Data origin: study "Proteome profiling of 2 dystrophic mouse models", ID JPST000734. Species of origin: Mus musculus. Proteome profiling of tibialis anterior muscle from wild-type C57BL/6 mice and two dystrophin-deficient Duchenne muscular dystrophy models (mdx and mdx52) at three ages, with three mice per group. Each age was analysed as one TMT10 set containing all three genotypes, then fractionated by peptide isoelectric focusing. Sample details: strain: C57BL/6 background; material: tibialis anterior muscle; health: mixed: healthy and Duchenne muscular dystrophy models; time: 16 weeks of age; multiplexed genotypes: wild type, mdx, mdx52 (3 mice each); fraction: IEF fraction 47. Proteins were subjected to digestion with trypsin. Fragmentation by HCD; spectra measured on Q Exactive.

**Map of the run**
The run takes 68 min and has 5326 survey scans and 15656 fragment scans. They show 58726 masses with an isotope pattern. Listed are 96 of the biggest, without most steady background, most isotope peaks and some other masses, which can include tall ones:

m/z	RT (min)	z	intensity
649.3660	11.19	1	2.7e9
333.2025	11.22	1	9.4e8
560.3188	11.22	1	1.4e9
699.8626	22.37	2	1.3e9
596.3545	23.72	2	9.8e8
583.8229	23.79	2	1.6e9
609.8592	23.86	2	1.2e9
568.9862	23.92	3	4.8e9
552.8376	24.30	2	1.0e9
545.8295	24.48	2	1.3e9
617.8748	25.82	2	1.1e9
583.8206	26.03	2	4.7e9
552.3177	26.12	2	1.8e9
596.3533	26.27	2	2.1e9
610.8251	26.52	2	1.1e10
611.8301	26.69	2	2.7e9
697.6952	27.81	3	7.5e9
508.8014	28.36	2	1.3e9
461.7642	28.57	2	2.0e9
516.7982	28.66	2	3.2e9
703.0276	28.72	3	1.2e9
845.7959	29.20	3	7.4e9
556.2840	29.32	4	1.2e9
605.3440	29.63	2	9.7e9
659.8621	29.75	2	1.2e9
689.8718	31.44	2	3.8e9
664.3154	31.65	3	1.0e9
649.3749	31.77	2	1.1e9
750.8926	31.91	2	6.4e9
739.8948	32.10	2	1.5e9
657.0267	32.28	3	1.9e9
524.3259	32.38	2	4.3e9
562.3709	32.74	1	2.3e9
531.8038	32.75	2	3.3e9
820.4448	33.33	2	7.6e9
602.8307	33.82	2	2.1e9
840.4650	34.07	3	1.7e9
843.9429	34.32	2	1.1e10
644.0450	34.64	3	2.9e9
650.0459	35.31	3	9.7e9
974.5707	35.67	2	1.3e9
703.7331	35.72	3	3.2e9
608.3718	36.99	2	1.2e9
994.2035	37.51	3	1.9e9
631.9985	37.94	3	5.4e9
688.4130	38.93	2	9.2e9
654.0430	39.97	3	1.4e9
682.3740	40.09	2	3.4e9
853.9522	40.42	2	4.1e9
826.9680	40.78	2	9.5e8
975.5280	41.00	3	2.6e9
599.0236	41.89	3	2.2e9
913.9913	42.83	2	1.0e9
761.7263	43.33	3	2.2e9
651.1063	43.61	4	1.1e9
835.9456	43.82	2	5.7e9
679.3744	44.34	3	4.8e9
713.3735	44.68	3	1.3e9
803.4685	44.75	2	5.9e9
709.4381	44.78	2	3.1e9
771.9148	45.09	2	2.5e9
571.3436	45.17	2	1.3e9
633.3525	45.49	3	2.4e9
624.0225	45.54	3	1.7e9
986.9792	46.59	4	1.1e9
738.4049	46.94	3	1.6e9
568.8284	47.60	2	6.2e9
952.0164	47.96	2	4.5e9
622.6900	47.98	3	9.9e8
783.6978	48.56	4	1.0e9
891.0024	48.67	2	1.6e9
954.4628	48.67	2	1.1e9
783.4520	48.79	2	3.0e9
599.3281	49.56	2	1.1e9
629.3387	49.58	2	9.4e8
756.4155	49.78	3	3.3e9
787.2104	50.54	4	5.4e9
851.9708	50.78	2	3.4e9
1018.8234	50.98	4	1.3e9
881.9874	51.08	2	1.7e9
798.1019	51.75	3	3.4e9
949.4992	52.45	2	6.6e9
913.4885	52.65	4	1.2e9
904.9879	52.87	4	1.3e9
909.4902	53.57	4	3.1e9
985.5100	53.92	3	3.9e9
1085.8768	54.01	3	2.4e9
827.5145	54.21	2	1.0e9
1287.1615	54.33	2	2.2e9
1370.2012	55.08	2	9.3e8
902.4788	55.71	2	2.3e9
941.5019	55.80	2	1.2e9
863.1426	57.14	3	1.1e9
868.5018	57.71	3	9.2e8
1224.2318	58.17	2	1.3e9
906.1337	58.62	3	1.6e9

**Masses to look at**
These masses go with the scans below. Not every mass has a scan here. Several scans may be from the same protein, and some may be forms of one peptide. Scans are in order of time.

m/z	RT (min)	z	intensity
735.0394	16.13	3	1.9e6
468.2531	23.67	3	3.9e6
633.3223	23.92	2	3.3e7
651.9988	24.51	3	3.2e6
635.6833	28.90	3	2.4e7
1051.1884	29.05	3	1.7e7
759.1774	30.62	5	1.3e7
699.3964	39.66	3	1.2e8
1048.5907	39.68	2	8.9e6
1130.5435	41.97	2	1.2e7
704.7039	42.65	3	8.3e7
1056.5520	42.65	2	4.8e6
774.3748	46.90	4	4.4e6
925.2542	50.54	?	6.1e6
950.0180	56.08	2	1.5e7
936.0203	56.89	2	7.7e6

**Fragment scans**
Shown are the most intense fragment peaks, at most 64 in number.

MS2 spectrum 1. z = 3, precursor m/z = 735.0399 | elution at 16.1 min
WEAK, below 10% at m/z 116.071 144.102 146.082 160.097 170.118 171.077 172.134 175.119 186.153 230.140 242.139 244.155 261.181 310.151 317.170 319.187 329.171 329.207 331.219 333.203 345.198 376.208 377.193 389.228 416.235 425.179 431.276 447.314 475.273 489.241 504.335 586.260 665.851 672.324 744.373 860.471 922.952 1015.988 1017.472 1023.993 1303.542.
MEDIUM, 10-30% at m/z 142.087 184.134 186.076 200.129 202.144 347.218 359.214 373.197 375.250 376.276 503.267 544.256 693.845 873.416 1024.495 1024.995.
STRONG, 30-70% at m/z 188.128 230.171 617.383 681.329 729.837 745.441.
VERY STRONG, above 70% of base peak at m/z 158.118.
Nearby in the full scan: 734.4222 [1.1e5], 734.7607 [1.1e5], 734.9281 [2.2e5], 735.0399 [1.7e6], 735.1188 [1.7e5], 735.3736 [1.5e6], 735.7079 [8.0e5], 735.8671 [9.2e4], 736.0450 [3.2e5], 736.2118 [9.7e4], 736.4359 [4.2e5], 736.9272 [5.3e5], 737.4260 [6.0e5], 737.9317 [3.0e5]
Peptide candidates:
* (+229.16)-EGSP(+15.99)GAEGSP(+15.99)GRDGAP(+15.99)GAK(+229.16), leaning
Fragment ions: y6 745.44 | y4 617.38 | b13++ 729.84 | whole tag 230.17 | b3 503.27 | b1 359.21 | b7 873.42 | y1 376.28 | y12++ 665.85 | a3 475.27 | a1 331.22 | b12++ 672.32 | y3-NH3++ 244.16 | b2 416.24 | b6 744.37 | y2 447.31 | b9 1017.47 | y18++ 922.95 | y7 860.47 | y3 504.34

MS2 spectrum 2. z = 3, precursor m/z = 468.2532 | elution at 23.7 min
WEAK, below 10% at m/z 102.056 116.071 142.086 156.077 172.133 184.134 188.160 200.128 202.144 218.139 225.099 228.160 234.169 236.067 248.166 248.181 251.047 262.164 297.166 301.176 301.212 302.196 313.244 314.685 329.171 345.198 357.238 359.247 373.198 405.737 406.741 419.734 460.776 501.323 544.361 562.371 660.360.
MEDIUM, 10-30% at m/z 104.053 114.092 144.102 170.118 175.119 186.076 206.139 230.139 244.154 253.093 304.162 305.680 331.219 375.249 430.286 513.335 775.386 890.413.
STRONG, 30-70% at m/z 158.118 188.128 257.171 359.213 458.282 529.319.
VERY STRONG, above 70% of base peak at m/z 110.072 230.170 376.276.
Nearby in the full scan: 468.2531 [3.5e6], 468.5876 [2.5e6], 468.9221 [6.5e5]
Peptide candidates:
* (+229.16)-EVAMDDHK(+229.16), confident
Fragment ions: imm H 110.07 | y1 376.28 | whole tag 230.17 | b3 529.32 | y2++ 257.17 | b2 458.28 | b1 359.21 | y2 513.34 | b6 890.41 | b5 775.39 | imm M 104.05 | int DH 253.09 | a1 331.22 | a2 430.29 | y3-H2O++ 305.68 | y3++ 314.69 | b4 660.36 | int DH-CO 225.10 | a3 501.32 | imm E 102.06 | y1-NH3 359.25

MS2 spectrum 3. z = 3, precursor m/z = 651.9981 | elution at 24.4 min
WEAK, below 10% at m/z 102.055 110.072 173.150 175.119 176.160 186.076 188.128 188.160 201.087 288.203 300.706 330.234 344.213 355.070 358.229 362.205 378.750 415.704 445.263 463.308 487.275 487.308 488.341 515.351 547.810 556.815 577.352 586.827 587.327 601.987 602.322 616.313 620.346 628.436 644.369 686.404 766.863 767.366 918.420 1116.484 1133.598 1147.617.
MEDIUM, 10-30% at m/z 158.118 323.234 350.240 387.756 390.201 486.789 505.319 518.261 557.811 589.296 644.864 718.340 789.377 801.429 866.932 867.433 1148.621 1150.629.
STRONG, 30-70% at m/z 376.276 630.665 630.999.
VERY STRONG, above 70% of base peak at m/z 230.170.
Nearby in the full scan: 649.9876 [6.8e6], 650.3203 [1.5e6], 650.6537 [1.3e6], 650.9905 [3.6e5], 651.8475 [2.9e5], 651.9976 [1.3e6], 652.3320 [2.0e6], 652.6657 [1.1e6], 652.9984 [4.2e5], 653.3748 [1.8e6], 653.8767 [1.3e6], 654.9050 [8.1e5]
Peptide candidates:
* (+229.16)-C(+57.02)QAEAEM(+15.99)DEIRK(+229.16), confident
Fragment ions: whole tag 230.17 | precursor-CH4SO+++ M+1 631.00 | y1 376.28 | precursor-CH4SO+++ 630.67 | y3++ 323.23 | y4++ 387.76 | b4 718.34 | b3 589.30 | b1 390.20 | b2 518.26 | b5 789.38 | imm E 102.06 | b6 918.42 | a1 362.21 | y2-NH3 515.35 | b8-CH4SO 1116.48 | y3-NH3 628.44 | y4-H2O++ 378.75

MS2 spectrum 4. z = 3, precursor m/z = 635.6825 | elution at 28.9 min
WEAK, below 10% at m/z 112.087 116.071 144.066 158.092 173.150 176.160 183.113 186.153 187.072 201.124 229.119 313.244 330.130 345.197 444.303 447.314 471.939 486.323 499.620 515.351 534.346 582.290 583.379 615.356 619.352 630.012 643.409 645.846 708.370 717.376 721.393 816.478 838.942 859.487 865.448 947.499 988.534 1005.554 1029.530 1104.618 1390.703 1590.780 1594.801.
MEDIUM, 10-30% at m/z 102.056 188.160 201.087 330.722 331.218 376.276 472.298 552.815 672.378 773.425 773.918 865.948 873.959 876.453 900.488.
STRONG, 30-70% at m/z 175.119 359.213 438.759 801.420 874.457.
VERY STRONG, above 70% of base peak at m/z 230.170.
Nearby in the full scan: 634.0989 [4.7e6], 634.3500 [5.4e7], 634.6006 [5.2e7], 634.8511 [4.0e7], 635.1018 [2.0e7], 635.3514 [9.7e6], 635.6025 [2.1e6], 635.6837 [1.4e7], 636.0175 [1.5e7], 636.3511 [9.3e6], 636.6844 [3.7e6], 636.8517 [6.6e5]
Peptide candidates:
* (+229.16)-ELE(+14.02)GEVESEQK(+229.16)R, fairly confident
Fragment ions: whole tag 230.17 | b1 359.21 | b5 801.42 | y5++ 438.76 | y1 175.12 | a1 331.22 | b2 472.30 | b4 672.38 | y11++ 773.92 | y7++ 552.82 | a5 773.43 | y3++ 330.72 | b6 900.49 | imm E 102.06 | int E(+14.02)G 201.09 | y10++ 717.38 | y9++ 645.85 | b7 1029.53 | a2 444.30 | precursor-NH3+++ 630.01 | imm R-NH3 112.09 | int E(+14.02)GE 330.13 | y5-NH3 859.49 | int GE 187.07 | y6 1005.55 | y2-NH3 515.35 | b3 615.36 | y3-NH3 643.41 | y10-H2O++ 708.37 | int EV-CO 201.12 | int EV 229.12 | y6-NH3 988.53 | int QK(+229.16) 486.32 | y7 1104.62 | y1-NH3 158.09

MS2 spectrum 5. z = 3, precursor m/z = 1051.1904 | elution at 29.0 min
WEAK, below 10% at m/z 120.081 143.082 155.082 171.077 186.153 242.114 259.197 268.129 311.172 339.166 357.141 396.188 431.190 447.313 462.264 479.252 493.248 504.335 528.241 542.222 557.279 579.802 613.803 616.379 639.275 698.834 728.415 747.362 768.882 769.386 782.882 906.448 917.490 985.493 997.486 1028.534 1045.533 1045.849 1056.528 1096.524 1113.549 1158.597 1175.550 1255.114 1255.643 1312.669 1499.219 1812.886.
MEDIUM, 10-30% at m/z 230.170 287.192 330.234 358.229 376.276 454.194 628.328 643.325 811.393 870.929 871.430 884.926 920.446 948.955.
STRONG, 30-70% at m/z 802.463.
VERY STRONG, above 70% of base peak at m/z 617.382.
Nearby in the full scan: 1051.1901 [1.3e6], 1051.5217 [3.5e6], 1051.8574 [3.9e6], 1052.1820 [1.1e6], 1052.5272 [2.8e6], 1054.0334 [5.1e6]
Peptide candidates:
* (+229.16)-GAP(+15.99)GDRGEAGP(+15.99)P(+15.99)GPAGFAGPP(+15.99)GADGQP(+15.99)GAK(+229.16), leaning
Fragment ions: y4 617.38 | y6 802.46 | whole tag 230.17 | y1 376.28 | y11++ 628.33 | b5 643.33 | b2 358.23 | b16++ 811.39 | a2 330.23 | b17++ 884.93 | b19++ 948.96 | b1 287.19 | b18++ 920.45 | int PP(+15.99)GAD 454.19 | y10 1158.60 | y11 1255.64 | int AP(+15.99)GD 357.14 | y7 917.49 | y2 447.31 | b8++ 493.25 | y3 504.34 | int P(+15.99)G 171.08 | b10 1113.55 | b24++ 1175.55 | b15++ 782.88 | y12 1312.67 | b8 985.49 | int QP(+15.99) 242.11 | y10++ 579.80 | b13++ 698.83 | int GP 155.08 | int P(+15.99)GPA 339.17 | a1 259.20 | b11++ 613.80 | b10-NH3 1096.52 | int P(+15.99)G-CO 143.08 | b14++ 747.36 | int P(+15.99)GPAG 396.19 | y5-NH3 728.42 | b9 1056.53 | b10++ 557.28 | int P(+15.99)GP 268.13 | int P(+15.99)GADGQ 542.22 | a9 1028.53 | y25++ 1255.11 | b20++ 997.49 | imm F 120.08

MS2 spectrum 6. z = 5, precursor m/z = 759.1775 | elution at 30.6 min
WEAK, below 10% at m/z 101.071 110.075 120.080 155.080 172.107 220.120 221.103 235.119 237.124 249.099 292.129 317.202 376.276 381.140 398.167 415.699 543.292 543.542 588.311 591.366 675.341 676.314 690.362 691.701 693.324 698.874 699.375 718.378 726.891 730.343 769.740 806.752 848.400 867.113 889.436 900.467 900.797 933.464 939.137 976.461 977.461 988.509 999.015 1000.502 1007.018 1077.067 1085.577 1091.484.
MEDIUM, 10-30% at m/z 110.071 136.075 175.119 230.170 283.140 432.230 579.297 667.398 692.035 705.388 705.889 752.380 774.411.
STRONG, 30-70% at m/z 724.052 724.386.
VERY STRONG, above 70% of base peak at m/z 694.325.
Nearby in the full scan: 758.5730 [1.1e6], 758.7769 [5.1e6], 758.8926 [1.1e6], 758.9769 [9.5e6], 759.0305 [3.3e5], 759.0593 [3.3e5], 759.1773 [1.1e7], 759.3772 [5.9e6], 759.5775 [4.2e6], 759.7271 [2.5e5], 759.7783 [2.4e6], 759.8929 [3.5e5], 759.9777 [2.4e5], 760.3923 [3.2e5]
Peptide candidates:
* (+229.16)-SDFDPGQDTYQHPPK(+229.16)DSSGQRVDVSPTSQR via the M+2 peak, confident
Fragment ions: b4 694.33 | y18+++ M+1 724.39 | y18+++ 724.05 | b2 432.23 | imm H 110.07 | y7 774.41 | y14++ 752.38 | whole tag 230.17 | imm Y 136.08 | b3 579.30 | y17+++ M+1 692.04 | int PPK(+229.16)D 667.40 | y1 175.12 | int PGQ 283.14 | int DPGQ 398.17 | b6 848.40 | y18++ 1085.58 | y17+++ 691.70 | y22+++ M+1 900.80 | y5 588.31 | imm Q 101.07 | y6 675.34 | y19+++ 769.74 | int PG 155.08 | y8 889.44 | y9 988.51 | y18-NH3++ 1077.07 | b8 1091.48 | int HP 235.12 | imm F 120.08 | int YQ 292.13 | y4-H2O++ 237.12 | y25+++ 1000.50 | b4-H2O 676.31 | b1 317.20 | b7 M+1 977.46 | b7 976.46 | y22+++ 900.47

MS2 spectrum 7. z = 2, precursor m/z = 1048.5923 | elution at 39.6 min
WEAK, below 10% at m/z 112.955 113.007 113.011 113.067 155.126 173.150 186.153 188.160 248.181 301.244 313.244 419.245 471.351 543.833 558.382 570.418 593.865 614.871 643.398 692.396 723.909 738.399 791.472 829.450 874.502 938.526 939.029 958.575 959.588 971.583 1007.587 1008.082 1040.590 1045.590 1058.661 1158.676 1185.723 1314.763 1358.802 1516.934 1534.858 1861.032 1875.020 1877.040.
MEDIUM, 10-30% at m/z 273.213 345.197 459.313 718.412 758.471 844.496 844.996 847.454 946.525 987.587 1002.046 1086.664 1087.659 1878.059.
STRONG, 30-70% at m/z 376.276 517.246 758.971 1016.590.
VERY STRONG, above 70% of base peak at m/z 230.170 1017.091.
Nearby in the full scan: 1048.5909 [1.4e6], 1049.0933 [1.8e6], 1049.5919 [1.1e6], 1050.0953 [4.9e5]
Peptide candidates:
* (+229.16)-DGDK(+229.16)LVVEC(+57.02)VM(+15.99)K(+229.16), confident
Fragment ions: precursor-CH4SO++ M+1 1017.09 | whole tag 230.17 | precursor-CH4SO++ 1016.59 | b3 517.25 | y1 376.28 | y2-CH4SO 459.31 | b5 987.59 | y5-CH4SO 847.45 | b1 345.20 | y4-CH4SO 718.41 | b6 M+1 1087.66 | y6-CH4SO 946.53 | b6 1086.66 | b4 874.50 | b8 1314.76 | y3-CH4SO 558.38 | y7-CH4SO 1045.59 | a5 959.59 | a6 1058.66 | b7 1185.72 | b6++ 543.83 | y8-CH4SO 1158.68

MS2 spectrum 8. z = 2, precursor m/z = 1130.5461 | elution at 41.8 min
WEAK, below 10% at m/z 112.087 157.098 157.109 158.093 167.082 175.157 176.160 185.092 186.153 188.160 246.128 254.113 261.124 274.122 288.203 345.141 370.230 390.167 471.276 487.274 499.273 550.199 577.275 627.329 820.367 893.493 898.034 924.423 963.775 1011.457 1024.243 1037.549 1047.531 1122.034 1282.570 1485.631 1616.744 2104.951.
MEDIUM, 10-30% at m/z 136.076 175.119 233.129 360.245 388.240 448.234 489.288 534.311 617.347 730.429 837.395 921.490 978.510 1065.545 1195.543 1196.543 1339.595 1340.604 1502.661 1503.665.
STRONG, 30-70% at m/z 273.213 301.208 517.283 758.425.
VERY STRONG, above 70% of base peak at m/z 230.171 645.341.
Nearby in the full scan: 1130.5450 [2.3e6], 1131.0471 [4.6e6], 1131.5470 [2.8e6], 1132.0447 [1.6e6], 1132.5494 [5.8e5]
Peptide candidates:
* (+229.16)-ASEQIYGSPSSSPYEC(+57.02)LR, confident
Fragment ions: b4 645.34 | whole tag 230.17 | b3 517.28 | b1 301.21 | b5 758.43 | a1 273.21 | a4 617.35 | b2 388.24 | a3 489.29 | y1 175.12 | y3 448.23 | b6 921.49 | a5 730.43 | y12 M+1 1340.60 | y13 M+1 1503.67 | y10 M+1 1196.54 | y10 1195.54 | b8 1065.55 | y13 1502.66 | y6 837.40 | int PY-CO 233.13 | a2 360.25 | y12 1339.60 | imm Y 136.08 | b7 978.51 | int C(+57.02)L-CO 246.13 | int PYE 390.17 | a8 1037.55 | int SEQ 345.14 | int SP 185.09 | b8-H2O 1047.53 | int PY 261.12 | y2 288.20 | b4-H2O 627.33 | a6 893.49 | y11 1282.57 | int SP-CO 157.10 | b2-H2O 370.23 | y6-NH3 820.37 | y8 1011.46 | imm R-NH3 112.09 | y7 924.42 | int PYEC(+57.02) 550.20 | y13-NH3 1485.63 | precursor-NH3++ 1122.03 | int C(+57.02)L 274.12 | int SP-H2O 167.08 | y1-NH3 158.09 | y1-H2O 157.11 | y4 577.28 | b3-H2O 499.27

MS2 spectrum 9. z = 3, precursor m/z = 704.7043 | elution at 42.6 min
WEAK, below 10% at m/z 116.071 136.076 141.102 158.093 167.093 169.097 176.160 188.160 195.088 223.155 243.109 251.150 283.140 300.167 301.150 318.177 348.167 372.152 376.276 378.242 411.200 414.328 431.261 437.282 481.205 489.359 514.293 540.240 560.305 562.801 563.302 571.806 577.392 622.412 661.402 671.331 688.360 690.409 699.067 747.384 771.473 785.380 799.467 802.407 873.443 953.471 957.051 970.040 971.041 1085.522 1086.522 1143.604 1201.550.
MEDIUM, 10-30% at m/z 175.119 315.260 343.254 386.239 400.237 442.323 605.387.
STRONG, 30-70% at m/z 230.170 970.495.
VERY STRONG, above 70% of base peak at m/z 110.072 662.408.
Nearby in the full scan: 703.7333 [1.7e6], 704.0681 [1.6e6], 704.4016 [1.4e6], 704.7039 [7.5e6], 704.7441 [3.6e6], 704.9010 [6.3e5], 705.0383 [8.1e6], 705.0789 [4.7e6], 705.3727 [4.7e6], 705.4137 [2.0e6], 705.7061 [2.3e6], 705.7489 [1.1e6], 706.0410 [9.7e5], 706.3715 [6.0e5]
Peptide candidates:
* (+229.16)-IVYGHLDDPANQEIE(+14.02)R, fairly confident
Fragment ions: imm H 110.07 | b4 662.41 | y8 970.50 | whole tag 230.17 | b1 343.25 | b2 442.32 | b3 605.39 | b5++ 400.24 | a1 315.26 | y1 175.12 | b8++ 571.81 | int GH-CO 167.09 | b7++ 514.29 | y3 431.26 | y7 873.44 | y6 802.41 | b5 799.47 | int PAN 283.14 | int GH 195.09 | a5 771.47 | int PA-CO 141.10 | b8-H2O++ M+1 563.30 | a3 577.39 | y2 318.18 | int PA 169.10 | y8-NH3 953.47 | imm Y 136.08 | a2 414.33 | b8-H2O++ 562.80 | int PANQ 411.20 | y6-NH3 785.38 | y4 560.31 | int HL 251.15 | y5 688.36 | int PANQE 540.24 | y2-NH3 301.15 | int NQE 372.15 | y5-NH3 671.33 | y9 M+1 1086.52 | int NQ 243.11 | y1-NH3 158.09 | int HL-CO 223.16 | y2-H2O 300.17 | int HLDD 481.21 | y9 1085.52

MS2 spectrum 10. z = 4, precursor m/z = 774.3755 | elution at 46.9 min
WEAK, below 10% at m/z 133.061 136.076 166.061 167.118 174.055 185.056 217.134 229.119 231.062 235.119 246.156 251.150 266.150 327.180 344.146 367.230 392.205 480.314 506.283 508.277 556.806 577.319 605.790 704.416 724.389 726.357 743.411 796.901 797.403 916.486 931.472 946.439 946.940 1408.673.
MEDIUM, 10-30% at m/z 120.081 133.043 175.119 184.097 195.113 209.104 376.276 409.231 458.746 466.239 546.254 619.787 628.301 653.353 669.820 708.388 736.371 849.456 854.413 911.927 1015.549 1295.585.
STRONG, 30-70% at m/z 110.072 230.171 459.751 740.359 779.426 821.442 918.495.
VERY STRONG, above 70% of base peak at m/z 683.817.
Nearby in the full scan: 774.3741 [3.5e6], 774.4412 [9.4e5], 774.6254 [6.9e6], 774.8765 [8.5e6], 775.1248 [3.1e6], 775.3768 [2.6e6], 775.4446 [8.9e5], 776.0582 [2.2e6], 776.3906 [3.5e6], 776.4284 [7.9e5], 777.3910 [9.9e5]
Peptide candidates:
* (+229.16)-TAREEDC(+57.02)FQILDDC(+57.02)PPPPAPFPHR, confident
Fragment ions: b9++ 683.82 | whole tag 230.17 | imm H 110.07 | y8 918.50 | b10++ 740.36 | y7 821.44 | y8++ 459.75 | b6++ 466.24 | y5 653.35 | y1 175.12 | imm F 120.08 | b8++ 619.79 | y9 1015.55 | b13++ 911.93 | imm C(cam) 133.04 | y3 409.23 | b7++ 546.25 | b12++ 854.41 | int PP 195.11 | y11-NH3++ 628.30 | y5++ 327.18 | y9++ 508.28 | b6 931.47 | b11++ M+1 797.40 | int LD 229.12 | int PH 235.12 | y3-NH3 392.21 | b11++ 796.90 | int LDD 344.15 | y10++ 556.81 | int PPA 266.15 | int PP-CO 167.12 | int DD 231.06 | y6 724.39

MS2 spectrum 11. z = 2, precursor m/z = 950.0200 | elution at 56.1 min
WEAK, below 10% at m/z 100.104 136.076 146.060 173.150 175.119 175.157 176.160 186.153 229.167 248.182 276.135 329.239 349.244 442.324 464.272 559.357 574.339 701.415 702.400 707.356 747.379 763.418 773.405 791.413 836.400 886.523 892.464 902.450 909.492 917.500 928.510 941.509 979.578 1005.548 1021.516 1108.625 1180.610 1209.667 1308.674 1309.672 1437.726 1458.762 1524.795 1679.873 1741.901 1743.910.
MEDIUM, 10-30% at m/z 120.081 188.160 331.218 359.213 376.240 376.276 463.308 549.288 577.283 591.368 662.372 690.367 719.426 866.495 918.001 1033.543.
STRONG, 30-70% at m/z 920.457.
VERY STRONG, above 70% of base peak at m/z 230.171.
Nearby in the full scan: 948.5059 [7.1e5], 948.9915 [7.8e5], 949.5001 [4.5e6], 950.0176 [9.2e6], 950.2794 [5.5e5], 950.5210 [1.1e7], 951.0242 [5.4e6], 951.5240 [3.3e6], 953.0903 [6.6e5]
Peptide candidates:
* (+229.16)-EW(+31.99)LTELFQQSK(+229.16), fairly confident
Fragment ions: whole tag 230.17 | b5 920.46 | b2 577.28 | y2 463.31 | y1 376.28 | b1 359.21 | y5 866.50 | y3 591.37 | a1 331.22 | a2 549.29 | a3 662.37 | b6 1033.54 | b3 690.37 | imm F 120.08 | y4 719.43 | b4 791.41 | y6 979.58 | y4-NH3 702.40 | a5 892.46 | precursor-NH3++ 941.51 | b7 1180.61 | y3-NH3 574.34 | a6 1005.55 | y8 1209.67 | b4-H2O 773.41 | a4 763.42 | int FQ 276.14 | b5-H2O 902.45 | b8 M+1 1309.67 | y7 1108.63 | y4-H2O 701.42 | b8 1308.67

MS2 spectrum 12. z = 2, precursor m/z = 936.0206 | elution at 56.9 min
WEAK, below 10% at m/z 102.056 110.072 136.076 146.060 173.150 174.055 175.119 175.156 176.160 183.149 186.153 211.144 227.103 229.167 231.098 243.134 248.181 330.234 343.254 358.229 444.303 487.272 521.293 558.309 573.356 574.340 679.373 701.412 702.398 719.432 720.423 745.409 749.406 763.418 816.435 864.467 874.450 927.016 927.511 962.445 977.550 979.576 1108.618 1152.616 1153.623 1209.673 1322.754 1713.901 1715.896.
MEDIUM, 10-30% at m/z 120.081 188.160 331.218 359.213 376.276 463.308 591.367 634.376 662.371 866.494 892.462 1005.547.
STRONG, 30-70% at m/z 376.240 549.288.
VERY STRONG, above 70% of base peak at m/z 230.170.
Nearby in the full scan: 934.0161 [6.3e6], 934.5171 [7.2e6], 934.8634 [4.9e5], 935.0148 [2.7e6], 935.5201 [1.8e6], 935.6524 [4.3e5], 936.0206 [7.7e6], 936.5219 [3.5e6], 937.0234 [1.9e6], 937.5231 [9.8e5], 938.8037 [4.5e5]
Relative to scan 11, this peptide measures about 28.00 Da lighter. The peaks in common include scan 11's y1, y2, y3, y4, y5, y6, y7 and y8. Shifted by that mass: scan 11's b2 to 549.29, b3 to 662.37, b4 to 763.42, b5 to 892.46, b6 to 1005.55.
Peptide candidates:
* (+229.16)-EW(+3.99)LTELFQQSK(+229.16), fairly confident
Fragment ions: whole tag 230.17 | b2 549.29 | y1 376.28 | y2 463.31 | b5 892.46 | b1 359.21 | a1 331.22 | b3 662.37 | y5 866.49 | b6 1005.55 | y3 591.37 | imm F 120.08 | a3 634.38 | b4 763.42 | y4 719.43 | y6 979.58 | y8 1209.67 | y4-NH3 702.40 | y3-NH3 574.34 | a5 864.47 | precursor-NH3++ 927.51 | y7 1108.62 | b4-H2O 745.41 | int EL 243.13 | b5-H2O 874.45 | precursor-H2O++ 927.02 | b7 1152.62 | a6 977.55 | int TE 231.10 | y3-H2O 573.36 | a2 521.29 | y4-H2O 701.41 | imm E 102.06 | y9 1322.75

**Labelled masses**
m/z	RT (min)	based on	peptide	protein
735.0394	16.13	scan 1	(+229.16)-EGSP(+15.99)GAEGSP(+15.99)GRDGAP(+15.99)GAK(+229.16) (uncertain)	Col1a1, if the peptide is right
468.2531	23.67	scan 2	(+229.16)-EVAMDDHK(+229.16)	Atp1a2
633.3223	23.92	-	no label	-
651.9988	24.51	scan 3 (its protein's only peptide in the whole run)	(+229.16)-C(+57.02)QAEAEM(+15.99)DEIRK(+229.16)	Fkbp15 (rests on one peptide)
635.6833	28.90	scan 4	(+229.16)-ELE(+14.02)GEVESEQK(+229.16)R	Myh2
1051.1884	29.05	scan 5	(+229.16)-GAP(+15.99)GDRGEAGP(+15.99)P(+15.99)GPAGFAGPP(+15.99)GADGQP(+15.99)GAK(+229.16) (uncertain)	Col1a1, if the peptide is right
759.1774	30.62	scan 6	(+229.16)-SDFDPGQDTYQHPPK(+229.16)DSSGQRVDVSPTSQR via the M+2 peak	Aco2
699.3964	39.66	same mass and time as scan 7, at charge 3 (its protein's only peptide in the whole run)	(+229.16)-DGDK(+229.16)LVVEC(+57.02)VM(+15.99)K(+229.16)	Fabp4 (rests on one peptide)
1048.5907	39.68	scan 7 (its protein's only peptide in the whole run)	(+229.16)-DGDK(+229.16)LVVEC(+57.02)VM(+15.99)K(+229.16)	Fabp4 (rests on one peptide)
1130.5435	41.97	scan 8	(+229.16)-ASEQIYGSPSSSPYEC(+57.02)LR	Dctn1
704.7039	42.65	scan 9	(+229.16)-IVYGHLDDPANQEIE(+14.02)R	Aco2
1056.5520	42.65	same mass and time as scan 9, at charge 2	(+229.16)-IVYGHLDDPANQEIE(+14.02)R	Aco2
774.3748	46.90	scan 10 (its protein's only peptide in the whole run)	(+229.16)-TAREEDC(+57.02)FQILDDC(+57.02)PPPPAPFPHR	Mylk2 (rests on one peptide)
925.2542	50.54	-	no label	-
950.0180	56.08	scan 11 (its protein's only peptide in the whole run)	(+229.16)-EW(+31.99)LTELFQQSK(+229.16)	Eif4g2 (rests on one peptide)
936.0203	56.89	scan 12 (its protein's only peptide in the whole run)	(+229.16)-EW(+3.99)LTELFQQSK(+229.16)	Eif4g2 (rests on one peptide)

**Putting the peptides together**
- Scans 6 and 9: 2 peptides of Aconitate hydratase, mitochondrial (Aco2, Q99KI0). These scans cover residues 69-84 and 535-564 of its 780 residues.